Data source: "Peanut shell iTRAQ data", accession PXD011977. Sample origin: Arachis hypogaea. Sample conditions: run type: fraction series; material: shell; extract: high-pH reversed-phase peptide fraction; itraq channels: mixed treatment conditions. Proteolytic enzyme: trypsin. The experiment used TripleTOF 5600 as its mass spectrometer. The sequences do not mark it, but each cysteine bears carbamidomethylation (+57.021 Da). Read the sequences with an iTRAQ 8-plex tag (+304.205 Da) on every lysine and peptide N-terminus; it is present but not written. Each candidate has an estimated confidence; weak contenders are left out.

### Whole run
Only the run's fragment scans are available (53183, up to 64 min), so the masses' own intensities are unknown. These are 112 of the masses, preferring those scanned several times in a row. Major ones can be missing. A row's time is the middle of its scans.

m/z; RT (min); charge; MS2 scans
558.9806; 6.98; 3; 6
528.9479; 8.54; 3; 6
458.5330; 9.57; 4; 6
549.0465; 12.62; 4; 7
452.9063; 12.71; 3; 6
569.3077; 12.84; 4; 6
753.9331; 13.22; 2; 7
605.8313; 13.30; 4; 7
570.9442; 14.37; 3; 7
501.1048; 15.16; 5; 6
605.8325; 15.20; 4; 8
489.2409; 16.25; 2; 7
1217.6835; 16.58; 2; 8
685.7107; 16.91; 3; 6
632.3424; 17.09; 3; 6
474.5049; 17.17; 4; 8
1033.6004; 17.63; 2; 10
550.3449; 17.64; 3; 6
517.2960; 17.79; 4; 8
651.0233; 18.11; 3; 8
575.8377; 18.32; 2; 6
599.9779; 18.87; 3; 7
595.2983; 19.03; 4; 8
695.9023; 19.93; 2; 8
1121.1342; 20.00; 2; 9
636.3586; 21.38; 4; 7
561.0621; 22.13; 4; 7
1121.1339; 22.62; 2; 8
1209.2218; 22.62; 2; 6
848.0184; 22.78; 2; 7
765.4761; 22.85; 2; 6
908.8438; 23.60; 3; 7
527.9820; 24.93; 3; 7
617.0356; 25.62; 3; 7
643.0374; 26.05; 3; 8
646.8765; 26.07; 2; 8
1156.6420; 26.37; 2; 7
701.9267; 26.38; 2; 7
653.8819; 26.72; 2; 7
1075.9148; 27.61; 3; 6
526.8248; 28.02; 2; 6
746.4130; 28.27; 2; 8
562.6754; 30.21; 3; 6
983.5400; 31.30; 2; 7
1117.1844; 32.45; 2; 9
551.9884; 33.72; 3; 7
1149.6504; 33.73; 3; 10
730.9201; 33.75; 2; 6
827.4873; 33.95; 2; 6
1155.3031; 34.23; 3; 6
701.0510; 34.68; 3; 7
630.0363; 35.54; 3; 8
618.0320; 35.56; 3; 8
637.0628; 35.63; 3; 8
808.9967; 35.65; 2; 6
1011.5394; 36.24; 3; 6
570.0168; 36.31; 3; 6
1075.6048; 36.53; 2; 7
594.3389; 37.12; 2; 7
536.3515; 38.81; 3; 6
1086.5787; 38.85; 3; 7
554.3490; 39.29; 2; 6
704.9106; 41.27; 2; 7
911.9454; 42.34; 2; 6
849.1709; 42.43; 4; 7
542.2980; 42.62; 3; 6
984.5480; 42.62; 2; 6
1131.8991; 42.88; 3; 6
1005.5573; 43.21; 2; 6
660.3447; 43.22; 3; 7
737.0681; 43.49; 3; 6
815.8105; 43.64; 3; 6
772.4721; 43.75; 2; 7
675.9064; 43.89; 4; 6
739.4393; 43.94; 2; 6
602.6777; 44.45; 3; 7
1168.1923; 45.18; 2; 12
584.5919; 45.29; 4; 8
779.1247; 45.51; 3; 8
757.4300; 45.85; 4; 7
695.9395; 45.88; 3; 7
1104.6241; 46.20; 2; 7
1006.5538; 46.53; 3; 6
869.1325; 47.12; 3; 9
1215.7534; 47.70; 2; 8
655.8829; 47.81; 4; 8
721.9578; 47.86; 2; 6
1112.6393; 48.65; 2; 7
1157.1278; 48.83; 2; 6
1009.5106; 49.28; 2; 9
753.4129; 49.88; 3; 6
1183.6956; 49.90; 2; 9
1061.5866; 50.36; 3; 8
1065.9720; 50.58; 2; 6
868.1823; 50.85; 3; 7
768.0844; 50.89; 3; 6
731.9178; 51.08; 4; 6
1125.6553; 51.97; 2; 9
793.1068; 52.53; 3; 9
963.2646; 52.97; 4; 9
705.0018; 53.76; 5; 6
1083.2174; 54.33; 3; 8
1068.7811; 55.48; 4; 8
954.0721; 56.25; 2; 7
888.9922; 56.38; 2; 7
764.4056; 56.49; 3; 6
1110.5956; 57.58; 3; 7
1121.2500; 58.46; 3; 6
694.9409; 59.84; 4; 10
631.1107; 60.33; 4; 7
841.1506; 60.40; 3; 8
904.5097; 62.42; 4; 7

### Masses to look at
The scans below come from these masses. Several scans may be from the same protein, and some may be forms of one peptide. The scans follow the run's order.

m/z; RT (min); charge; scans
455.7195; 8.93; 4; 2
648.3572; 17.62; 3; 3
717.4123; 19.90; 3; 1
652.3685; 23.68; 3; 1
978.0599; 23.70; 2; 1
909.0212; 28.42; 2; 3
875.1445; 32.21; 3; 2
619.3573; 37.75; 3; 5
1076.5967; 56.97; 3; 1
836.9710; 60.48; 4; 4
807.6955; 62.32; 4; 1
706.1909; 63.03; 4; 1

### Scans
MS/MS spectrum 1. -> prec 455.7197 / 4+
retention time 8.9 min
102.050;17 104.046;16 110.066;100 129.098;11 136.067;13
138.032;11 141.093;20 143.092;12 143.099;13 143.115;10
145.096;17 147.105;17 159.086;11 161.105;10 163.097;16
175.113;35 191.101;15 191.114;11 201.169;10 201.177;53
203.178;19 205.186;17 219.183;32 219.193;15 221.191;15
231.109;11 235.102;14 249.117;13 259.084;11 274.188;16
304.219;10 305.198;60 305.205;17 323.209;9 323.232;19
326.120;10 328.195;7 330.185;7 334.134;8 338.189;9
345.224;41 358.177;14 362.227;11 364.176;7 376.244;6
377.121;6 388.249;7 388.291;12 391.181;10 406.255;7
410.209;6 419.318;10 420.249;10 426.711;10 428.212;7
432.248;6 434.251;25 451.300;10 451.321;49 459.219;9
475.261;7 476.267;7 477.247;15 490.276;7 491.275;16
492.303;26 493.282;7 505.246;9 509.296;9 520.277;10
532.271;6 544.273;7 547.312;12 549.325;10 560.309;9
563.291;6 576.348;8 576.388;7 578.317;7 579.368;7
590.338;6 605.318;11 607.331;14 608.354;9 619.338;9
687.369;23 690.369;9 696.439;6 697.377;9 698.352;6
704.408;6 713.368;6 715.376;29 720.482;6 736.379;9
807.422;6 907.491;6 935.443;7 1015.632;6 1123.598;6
Putative peptide: EGSHHTMEDFAVR
Probability: 0.90
Other possibilities: none
Peaks accounted for:
- 274.188: y2
- 345.224: y3
- 607.331: y5
- 434.251: b1
- 491.275: b2
- 578.317: b3
- 715.376: b4
- 426.711: b5++
- 477.247: b6++
- 328.195: y3-NH3
- 475.261: y4-NH3
- 560.309: b3-H2O
- 406.255: a1
- 687.369: a4

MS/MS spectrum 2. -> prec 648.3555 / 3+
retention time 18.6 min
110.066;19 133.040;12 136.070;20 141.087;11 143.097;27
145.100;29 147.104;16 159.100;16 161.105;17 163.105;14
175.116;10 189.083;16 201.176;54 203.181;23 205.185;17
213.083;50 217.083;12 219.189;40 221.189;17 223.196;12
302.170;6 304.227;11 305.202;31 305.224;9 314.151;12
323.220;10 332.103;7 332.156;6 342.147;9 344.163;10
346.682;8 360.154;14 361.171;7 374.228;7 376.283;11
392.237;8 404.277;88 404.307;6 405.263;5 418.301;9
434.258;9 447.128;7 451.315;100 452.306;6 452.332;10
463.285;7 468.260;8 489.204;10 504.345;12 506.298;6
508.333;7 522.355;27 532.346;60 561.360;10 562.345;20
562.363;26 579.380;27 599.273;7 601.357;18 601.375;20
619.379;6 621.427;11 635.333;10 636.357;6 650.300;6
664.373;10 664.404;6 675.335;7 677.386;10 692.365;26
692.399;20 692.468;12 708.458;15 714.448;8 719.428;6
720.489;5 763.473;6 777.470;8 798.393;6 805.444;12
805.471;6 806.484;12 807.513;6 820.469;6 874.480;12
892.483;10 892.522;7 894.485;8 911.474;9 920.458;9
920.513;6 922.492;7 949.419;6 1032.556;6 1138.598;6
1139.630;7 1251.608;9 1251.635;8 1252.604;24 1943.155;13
Putative peptide: VQCLSEDDLQK
Probability: 0.99
Other possibilities: none
Peaks accounted for:
- 451.315: y1
- 579.380: y2
- 692.468: y3
- 1138.598: y7
- 404.277: b1
- 532.346: b2
- 692.365: b3
- 805.444: b4
- 892.483: b5
- 1251.608: b8
- 562.345: y2-NH3
- 675.335: b3-NH3
- 874.480: b5-H2O
- 376.283: a1
- 504.345: a2
- 664.373: a3

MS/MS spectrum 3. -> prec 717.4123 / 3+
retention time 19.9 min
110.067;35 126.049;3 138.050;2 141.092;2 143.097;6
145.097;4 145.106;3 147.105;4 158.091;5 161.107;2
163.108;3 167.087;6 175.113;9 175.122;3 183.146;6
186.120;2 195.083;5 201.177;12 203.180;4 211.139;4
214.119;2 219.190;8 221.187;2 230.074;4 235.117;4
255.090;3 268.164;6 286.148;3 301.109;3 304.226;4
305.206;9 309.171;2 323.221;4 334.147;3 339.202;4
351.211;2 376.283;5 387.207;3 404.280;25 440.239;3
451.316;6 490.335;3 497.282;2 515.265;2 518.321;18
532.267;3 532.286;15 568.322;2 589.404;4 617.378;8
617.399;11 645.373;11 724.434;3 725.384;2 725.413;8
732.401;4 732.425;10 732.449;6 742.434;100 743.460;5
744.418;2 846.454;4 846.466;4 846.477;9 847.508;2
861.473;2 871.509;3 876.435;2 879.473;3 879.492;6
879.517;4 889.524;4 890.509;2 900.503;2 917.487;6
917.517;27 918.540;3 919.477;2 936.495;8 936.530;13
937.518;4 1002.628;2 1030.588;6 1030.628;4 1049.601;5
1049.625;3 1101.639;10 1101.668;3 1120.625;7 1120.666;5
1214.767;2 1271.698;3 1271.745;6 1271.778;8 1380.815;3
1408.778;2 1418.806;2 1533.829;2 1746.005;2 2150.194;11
Putative peptide: VNVN(deam)GGAIALGHPLGATGAR
Probability: 0.99
Other possibilities: none
Peaks accounted for:
- 175.122: y1
- 532.286: y6
- 645.373: y7
- 742.434: y8
- 879.473: y9
- 440.239: y9++
- 936.495: y10
- 1049.601: y11
- 1120.625: y12
- 1418.806: y16
- 1533.829: y17
- 404.280: b1
- 518.321: b2
- 617.399: b3
- 732.425: b4
- 846.466: b6
- 917.487: b7
- 1030.588: b8
- 1101.639: b9
- 1271.745: b11
- 1408.778: b12
- 158.091: y1-NH3
- 286.148: y3-NH3
- 515.265: y6-NH3
- 725.384: y8-NH3
- 861.473: y9-H2O
- 919.477: y10-NH3
- 744.418: b13-H2O++
- 376.283: a1
- 490.335: a2
- 589.404: a3
- 214.119: int(NV)
- 339.202: int(PLGA)

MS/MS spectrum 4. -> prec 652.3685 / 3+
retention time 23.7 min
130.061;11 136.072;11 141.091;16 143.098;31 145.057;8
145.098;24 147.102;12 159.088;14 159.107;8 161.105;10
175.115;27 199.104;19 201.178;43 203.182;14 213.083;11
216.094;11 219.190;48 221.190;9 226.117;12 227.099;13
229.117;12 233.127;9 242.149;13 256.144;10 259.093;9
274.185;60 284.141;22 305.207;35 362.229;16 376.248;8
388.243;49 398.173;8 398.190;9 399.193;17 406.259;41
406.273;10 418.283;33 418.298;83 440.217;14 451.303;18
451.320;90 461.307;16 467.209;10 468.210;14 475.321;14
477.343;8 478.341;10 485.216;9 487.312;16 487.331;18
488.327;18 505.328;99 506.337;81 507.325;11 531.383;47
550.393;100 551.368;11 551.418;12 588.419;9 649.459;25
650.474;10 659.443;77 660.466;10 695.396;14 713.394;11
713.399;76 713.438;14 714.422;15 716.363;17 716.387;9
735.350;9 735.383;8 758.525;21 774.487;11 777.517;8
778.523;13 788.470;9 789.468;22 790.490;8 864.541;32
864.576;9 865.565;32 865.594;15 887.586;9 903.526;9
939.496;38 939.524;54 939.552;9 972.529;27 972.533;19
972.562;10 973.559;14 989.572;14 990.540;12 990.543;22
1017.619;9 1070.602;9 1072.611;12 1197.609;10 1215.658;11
Putative peptide: IIQVEEPEPQVDVR
Probability: 0.90
Other possibilities: none
Peaks accounted for:
- 274.185: y2
- 713.394: y6
- 939.496: y8
- 418.298: b1
- 531.383: b2
- 659.443: b3
- 695.396: y6-H2O

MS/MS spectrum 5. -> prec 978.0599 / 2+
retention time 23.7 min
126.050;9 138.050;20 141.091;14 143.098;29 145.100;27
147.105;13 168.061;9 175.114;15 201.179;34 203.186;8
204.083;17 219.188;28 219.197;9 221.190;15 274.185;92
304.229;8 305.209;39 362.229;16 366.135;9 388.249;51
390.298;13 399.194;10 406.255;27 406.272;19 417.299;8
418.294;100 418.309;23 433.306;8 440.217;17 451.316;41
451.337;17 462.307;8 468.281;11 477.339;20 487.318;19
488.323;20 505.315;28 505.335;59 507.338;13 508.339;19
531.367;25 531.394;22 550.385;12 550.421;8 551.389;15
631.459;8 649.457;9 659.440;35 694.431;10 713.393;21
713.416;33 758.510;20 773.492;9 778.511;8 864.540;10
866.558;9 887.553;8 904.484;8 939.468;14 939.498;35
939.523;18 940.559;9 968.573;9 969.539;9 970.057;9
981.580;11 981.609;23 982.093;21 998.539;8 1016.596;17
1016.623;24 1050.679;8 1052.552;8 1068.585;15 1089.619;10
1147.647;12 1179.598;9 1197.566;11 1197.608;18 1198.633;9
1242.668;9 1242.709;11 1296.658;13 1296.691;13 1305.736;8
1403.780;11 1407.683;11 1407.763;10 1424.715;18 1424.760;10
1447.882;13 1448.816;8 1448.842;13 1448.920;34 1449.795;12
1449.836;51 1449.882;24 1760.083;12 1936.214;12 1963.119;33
Same neutral mass as scan 4, at another charge and at about the same time. Recurring here: scan 4's b1, b3, y2, y6 and y8.
Putative peptide: IIQVEEPEPQVDVR
Probability: 0.99
Other possibilities: none
Peaks accounted for:
- 274.185: y2
- 713.393: y6
- 939.498: y8
- 1197.566: y10
- 1296.658: y11
- 1424.715: y12
- 418.294: b1
- 659.440: b3
- 758.510: b4
- 887.553: b5
- 1016.596: b6
- 1242.668: b8
- 1407.683: y12-NH3
- 1449.795: b10-H2O
- 390.298: a1
- 969.539: precursor-NH3++
- 440.217: int(PQVD)

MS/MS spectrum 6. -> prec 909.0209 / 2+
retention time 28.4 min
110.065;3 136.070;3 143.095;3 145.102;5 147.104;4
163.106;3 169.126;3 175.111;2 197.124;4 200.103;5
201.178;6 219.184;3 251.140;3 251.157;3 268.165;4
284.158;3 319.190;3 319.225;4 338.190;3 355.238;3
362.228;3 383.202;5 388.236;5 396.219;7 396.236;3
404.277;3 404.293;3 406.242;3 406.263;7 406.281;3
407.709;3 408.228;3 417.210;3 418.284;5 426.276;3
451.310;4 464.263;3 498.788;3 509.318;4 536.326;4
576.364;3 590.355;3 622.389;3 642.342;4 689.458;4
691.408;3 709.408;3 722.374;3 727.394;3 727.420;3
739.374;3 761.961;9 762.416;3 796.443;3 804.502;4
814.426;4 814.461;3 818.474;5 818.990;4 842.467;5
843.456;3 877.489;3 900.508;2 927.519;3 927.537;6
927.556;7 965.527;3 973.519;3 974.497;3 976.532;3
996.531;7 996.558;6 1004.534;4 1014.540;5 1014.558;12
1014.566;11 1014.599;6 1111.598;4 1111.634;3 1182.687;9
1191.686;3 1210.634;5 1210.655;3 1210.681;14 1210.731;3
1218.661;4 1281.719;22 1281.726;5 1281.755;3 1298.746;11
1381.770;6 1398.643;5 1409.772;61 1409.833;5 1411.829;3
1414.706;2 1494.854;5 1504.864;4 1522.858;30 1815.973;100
Putative peptide: TPSHSISPVAQLIY
Probability: 0.99
Other possibilities: none
Peaks accounted for:
- 406.263: b1
- 590.355: b3
- 727.394: b4
- 814.426: b5
- 927.519: b6
- 1014.558: b7
- 1111.598: b8
- 1210.681: b9
- 1281.719: b10
- 1409.772: b11
- 1522.858: b12
- 818.474: b13++
- 1210.655: y11-NH3
- 996.531: b7-H2O
- 1504.864: b12-H2O
- 1182.687: a9
- 1381.770: a11
- 1494.854: a12
- 900.508: precursor-NH3++
- 268.165: int(PVA)
- 426.276: int(AQLI)
- 622.389: int(PVAQLI)

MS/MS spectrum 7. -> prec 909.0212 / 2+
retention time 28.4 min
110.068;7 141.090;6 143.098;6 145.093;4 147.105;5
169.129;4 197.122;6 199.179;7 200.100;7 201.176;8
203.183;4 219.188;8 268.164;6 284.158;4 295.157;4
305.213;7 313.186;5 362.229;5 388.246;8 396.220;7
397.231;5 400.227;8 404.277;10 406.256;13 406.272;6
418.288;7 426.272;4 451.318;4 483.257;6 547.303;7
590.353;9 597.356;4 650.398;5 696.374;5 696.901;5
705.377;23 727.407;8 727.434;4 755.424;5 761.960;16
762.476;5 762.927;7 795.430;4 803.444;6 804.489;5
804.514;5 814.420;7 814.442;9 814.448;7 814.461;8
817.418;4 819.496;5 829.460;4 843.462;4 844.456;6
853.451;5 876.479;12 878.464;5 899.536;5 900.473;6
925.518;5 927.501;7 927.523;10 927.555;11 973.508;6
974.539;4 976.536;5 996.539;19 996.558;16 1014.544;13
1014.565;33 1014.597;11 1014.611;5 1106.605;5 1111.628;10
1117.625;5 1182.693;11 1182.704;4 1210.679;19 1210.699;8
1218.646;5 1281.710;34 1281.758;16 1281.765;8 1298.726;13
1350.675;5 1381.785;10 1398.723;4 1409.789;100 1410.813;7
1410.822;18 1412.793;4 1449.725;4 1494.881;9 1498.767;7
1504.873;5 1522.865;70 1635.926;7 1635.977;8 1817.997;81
The same precursor as scan 6 and at about the same time. The peaks in common include scan 6's b4, b5, b6, b7, b9, b10, b11 and b12.
Putative peptide: TPSHSISPVAQLIY
Probability: 0.99
Other possibilities: none
Peaks accounted for:
- 406.256: b1
- 590.353: b3
- 727.407: b4
- 814.442: b5
- 927.523: b6
- 1014.544: b7
- 1210.679: b9
- 1281.710: b10
- 1409.789: b11
- 705.377: b11++
- 1522.865: b12
- 1635.926: b13
- 996.539: b7-H2O
- 547.303: b8-H2O++
- 696.374: b11-H2O++
- 1381.785: a11
- 268.164: int(PVA)
- 313.186: int(AQL)
- 426.272: int(AQLI)
- 305.213: tag ion

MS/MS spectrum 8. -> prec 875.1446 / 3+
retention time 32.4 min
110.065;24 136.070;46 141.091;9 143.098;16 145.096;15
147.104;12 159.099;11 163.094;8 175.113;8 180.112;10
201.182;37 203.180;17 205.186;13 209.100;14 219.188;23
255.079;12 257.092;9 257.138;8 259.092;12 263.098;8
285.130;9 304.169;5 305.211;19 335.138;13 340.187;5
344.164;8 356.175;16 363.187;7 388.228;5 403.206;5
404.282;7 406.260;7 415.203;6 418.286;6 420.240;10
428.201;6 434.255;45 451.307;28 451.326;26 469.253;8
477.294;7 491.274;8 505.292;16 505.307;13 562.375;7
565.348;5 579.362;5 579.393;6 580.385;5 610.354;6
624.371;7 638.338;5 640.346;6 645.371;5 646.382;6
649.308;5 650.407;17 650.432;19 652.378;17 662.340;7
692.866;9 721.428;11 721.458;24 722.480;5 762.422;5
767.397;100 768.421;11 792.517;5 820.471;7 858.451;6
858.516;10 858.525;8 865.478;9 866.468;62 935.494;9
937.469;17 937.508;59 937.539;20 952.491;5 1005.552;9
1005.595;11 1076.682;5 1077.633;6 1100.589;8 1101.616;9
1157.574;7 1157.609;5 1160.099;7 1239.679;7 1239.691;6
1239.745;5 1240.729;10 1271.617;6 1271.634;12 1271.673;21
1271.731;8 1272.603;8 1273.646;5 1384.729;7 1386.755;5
Putative peptide: EAFDVAYGNIYAFHAAQK
Probability: 0.99
Other possibilities: none
Peaks accounted for:
- 451.326: y1
- 650.407: y3
- 721.458: y4
- 858.516: y5
- 1005.595: y6
- 1239.679: y8
- 762.422: y11++
- 434.255: b1
- 505.292: b2
- 652.378: b3
- 767.397: b4
- 866.468: b5
- 937.508: b6
- 1157.574: b8
- 1271.617: b9
- 1384.729: b10
- 406.260: a1
- 477.294: a2
- 624.371: a3
- 335.138: int(YGN)
- 356.175: int(AFH)

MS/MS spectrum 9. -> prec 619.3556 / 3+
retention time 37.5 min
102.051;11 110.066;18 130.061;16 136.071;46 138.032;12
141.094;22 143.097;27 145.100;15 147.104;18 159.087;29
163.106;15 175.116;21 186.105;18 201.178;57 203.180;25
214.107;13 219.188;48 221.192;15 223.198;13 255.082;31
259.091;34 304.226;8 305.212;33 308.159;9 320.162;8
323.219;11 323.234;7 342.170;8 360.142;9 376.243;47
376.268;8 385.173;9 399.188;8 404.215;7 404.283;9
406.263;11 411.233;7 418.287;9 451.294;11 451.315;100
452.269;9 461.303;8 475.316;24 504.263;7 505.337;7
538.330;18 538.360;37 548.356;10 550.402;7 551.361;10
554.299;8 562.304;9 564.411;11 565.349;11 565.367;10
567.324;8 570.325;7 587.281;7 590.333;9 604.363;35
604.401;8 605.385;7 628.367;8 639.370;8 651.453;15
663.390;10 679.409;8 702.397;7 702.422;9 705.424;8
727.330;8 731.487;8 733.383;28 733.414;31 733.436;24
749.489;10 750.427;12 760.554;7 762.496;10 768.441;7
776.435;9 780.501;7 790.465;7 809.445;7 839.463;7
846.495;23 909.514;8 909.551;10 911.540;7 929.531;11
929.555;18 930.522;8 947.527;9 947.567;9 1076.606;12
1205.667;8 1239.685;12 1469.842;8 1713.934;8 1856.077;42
Putative peptide: AVEELTEELSK
Probability: 0.99
Other possibilities: none
Peaks accounted for:
- 451.315: y1
- 538.360: y2
- 909.514: y5
- 376.243: b1
- 475.316: b2
- 604.363: b3
- 733.414: b4
- 846.495: b5
- 947.527: b6
- 929.531: b6-H2O
- 305.212: tag ion

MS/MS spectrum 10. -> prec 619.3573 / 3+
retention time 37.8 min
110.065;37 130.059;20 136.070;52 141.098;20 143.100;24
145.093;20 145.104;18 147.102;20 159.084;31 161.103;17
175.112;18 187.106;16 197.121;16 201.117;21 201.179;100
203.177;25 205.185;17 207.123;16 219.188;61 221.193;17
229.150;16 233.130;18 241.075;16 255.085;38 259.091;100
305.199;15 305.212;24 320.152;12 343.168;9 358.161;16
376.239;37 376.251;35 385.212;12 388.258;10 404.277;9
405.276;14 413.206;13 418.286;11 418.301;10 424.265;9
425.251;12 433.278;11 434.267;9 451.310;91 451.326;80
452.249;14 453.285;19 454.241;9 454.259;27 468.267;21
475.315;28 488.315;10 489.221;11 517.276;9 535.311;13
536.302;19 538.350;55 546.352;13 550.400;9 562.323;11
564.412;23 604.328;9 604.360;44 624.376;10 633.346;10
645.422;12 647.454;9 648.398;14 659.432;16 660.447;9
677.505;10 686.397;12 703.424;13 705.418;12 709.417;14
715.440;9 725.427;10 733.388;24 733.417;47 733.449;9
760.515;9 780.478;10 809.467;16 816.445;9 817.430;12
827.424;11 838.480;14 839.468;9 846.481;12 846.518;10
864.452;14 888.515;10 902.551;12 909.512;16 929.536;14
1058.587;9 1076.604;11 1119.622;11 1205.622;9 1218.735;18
The same precursor as scan 9 and at about the same time. Recurring here: scan 9's b1, b2, b3, b4, b5, y1, y2 and y5.
Putative peptide: AVEELTEELSK
Probability: 0.99
Other possibilities: none
Peaks accounted for:
- 451.326: y1
- 538.350: y2
- 780.478: y4
- 909.512: y5
- 562.323: y7++
- 376.251: b1
- 475.315: b2
- 604.360: b3
- 733.417: b4
- 846.481: b5
- 1205.622: b8
- 929.536: b6-H2O
- 1058.587: b7-H2O
- 305.212: tag ion

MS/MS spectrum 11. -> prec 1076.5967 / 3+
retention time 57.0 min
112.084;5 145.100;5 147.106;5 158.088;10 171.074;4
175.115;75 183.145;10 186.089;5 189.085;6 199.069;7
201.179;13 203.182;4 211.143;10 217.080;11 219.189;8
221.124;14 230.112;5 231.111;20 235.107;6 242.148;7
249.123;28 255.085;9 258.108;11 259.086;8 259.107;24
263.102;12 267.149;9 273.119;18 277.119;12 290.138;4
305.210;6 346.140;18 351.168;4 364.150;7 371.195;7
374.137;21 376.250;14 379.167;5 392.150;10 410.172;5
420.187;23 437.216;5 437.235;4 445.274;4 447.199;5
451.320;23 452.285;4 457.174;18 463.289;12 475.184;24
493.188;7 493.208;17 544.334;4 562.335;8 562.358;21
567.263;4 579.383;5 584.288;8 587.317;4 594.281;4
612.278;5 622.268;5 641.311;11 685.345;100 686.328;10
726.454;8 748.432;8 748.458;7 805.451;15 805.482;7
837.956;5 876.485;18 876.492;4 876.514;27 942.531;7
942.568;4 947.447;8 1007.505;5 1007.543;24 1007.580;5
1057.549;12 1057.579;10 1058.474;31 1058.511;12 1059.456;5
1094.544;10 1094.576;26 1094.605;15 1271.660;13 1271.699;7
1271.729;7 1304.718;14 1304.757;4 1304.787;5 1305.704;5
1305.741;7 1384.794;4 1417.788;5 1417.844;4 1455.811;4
Putative peptide: ASVWGAMSPIIQEVALNVDSEFQK
Probability: 0.99
Other possibilities: none
Peaks accounted for:
- 451.320: y1
- 579.383: y2
- 726.454: y3
- 942.531: y5
- 1057.549: y6
- 376.250: b1
- 463.289: b2
- 562.358: b3
- 748.432: b4
- 805.451: b5
- 876.485: b6
- 1007.543: b7
- 1094.576: b8
- 1304.718: b10
- 1417.788: b11
- 445.274: b2-H2O
- 544.334: b3-H2O

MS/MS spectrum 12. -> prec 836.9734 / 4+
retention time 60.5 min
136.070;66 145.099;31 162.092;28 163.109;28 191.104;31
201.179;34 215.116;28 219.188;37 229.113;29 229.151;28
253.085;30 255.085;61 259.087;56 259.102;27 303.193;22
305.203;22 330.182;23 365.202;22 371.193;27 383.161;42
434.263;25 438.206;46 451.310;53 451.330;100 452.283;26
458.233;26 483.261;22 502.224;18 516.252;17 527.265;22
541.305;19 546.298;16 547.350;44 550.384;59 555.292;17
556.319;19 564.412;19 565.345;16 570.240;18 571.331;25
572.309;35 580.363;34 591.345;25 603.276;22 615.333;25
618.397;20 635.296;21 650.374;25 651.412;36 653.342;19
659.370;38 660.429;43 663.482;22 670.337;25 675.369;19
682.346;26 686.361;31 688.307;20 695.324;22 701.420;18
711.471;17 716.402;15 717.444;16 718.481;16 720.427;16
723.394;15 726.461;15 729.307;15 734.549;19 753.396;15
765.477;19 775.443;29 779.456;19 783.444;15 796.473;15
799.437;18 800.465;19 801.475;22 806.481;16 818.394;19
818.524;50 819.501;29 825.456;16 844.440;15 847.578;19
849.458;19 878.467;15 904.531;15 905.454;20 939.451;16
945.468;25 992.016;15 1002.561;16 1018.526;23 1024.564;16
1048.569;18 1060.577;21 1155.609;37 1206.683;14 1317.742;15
Putative peptide: EILGTPTETAILEFGLSLGGDFQAEK
Probability: 0.90
Other possibilities: none
Peaks accounted for:
- 451.310: y1
- 580.363: y2
- 651.412: y3
- 779.456: y4
- 1155.609: y8
- 434.263: b1
- 547.350: b2
- 660.429: b3
- 717.444: b4
- 1317.742: b10

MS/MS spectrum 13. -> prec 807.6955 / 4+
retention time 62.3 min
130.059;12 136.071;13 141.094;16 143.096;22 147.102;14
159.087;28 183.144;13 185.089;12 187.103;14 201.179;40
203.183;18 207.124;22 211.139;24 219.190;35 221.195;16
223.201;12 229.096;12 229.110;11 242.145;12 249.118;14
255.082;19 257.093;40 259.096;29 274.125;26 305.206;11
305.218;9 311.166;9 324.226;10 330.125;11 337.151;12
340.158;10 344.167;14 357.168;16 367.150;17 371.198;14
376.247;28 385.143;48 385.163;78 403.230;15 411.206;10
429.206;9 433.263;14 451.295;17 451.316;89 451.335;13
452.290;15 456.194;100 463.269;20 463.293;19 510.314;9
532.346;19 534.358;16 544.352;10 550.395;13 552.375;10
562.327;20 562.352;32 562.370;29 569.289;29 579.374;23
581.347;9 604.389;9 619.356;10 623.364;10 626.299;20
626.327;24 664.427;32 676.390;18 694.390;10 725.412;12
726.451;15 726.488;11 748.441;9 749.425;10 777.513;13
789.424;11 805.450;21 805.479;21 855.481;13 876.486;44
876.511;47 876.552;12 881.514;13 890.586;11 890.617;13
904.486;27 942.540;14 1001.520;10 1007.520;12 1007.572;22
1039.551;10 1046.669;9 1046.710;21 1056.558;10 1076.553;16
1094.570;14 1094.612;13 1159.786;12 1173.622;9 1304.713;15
The same neutral mass as scan 11, in a different charge state, but 5 min later. Recurring here: scan 11's b5, b6, b7, b8, b10, y1, y2 and y3.
Putative peptide: ASVWGAMSPIIQEVALNVDSEFQK
Probability: 0.99
Other possibilities: none
Peaks accounted for:
- 451.316: y1
- 579.374: y2
- 726.451: y3
- 855.481: y4
- 376.247: b1
- 562.352: b3
- 748.441: b4
- 805.450: b5
- 876.486: b6
- 1007.520: b7
- 1094.570: b8
- 1304.713: b10
- 1039.551: y6-H2O
- 1076.553: b8-H2O
- 1173.622: b9-H2O
- 534.358: a3

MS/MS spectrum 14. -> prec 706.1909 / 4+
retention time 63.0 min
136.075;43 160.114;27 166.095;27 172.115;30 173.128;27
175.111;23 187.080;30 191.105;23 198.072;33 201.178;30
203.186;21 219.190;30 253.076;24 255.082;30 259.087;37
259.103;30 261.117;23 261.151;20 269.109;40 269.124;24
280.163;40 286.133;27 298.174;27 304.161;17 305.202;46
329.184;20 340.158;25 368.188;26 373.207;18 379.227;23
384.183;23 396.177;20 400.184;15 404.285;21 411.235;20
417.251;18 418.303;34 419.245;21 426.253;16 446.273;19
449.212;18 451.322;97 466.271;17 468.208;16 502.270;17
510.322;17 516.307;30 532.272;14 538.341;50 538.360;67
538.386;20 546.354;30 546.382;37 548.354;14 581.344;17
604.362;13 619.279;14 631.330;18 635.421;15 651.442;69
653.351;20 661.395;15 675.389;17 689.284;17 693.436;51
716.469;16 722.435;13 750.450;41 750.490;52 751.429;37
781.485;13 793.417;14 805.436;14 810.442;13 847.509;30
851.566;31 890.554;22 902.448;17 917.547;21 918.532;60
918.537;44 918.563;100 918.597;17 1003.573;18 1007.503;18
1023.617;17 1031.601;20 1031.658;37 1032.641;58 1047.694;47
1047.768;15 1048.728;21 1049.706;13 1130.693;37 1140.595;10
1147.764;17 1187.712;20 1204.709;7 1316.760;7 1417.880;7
Putative peptide: LGAFGPALVGEVFLVPVTVISK
Probability: 0.99
Other possibilities: none
Peaks accounted for:
- 451.322: y1
- 538.341: y2
- 651.442: y3
- 750.490: y4
- 851.566: y5
- 1047.694: y7
- 418.303: b1
- 546.354: b3
- 693.436: b4
- 750.450: b5
- 847.509: b6
- 918.537: b7
- 1031.601: b8
- 1130.693: b9
- 1187.712: b10
- 1316.760: b11

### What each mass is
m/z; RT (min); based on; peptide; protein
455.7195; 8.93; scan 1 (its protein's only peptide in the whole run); EGSHHTMEDFAVR; 18 kDa Sin3-associated polypeptide (A0A445E8Z9) (rests on one peptide)
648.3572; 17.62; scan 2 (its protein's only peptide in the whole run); VQCLSEDDLQK; Lipocalin/cytosolic fatty-acid binding domain-containing protein (A0A445C3N6) (rests on one peptide)
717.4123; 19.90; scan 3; VNVN(deam)GGAIALGHPLGATGAR; acetyl-CoA C-acyltransferase (A0A445EC89)
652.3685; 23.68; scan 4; IIQVEEPEPQVDVR; Trafficking protein particle complex subunit 11 domain-containing protein (A0A444WWA3)
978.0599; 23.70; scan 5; IIQVEEPEPQVDVR; Trafficking protein particle complex subunit 11 domain-containing protein (A0A444WWA3)
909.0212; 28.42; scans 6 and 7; TPSHSISPVAQLIY; Cupin type-1 domain-containing protein (A0A445DN63)
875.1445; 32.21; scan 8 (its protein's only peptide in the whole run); EAFDVAYGNIYAFHAAQK; Histidinol dehydrogenase, chloroplastic (A0A444WPM8) (rests on one peptide)
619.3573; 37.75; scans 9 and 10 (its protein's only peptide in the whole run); AVEELTEELSK; Microtubule-associated protein (A0A445DNH7) (rests on one peptide)
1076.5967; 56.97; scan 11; ASVWGAMSPIIQEVALNVDSEFQK; Cupin type-1 domain-containing protein (A0A445DN63)
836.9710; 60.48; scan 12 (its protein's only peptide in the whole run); EILGTPTETAILEFGLSLGGDFQAEK; Calcium-transporting ATPase (A0A444WU16) (rests on one peptide)
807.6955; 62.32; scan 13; ASVWGAMSPIIQEVALNVDSEFQK; Cupin type-1 domain-containing protein (A0A445DN63)
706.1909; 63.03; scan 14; LGAFGPALVGEVFLVPVTVISK; Trafficking protein particle complex subunit 11 domain-containing protein (A0A444WWA3)

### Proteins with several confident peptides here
- Scans 4, 5 and 14: 2 peptides of Trafficking protein particle complex subunit 11 domain-containing protein (Ahy_B10g100345, A0A444WWA3). These scans cover residues 748-783 of its 1183 residues.
- Scans 6, 7, 11 and 13: 2 peptides of Cupin type-1 domain-containing protein (Ahy_A03g010686, A0A445DN63). These scans cover residues 297-310 and 376-399 of its 416 residues.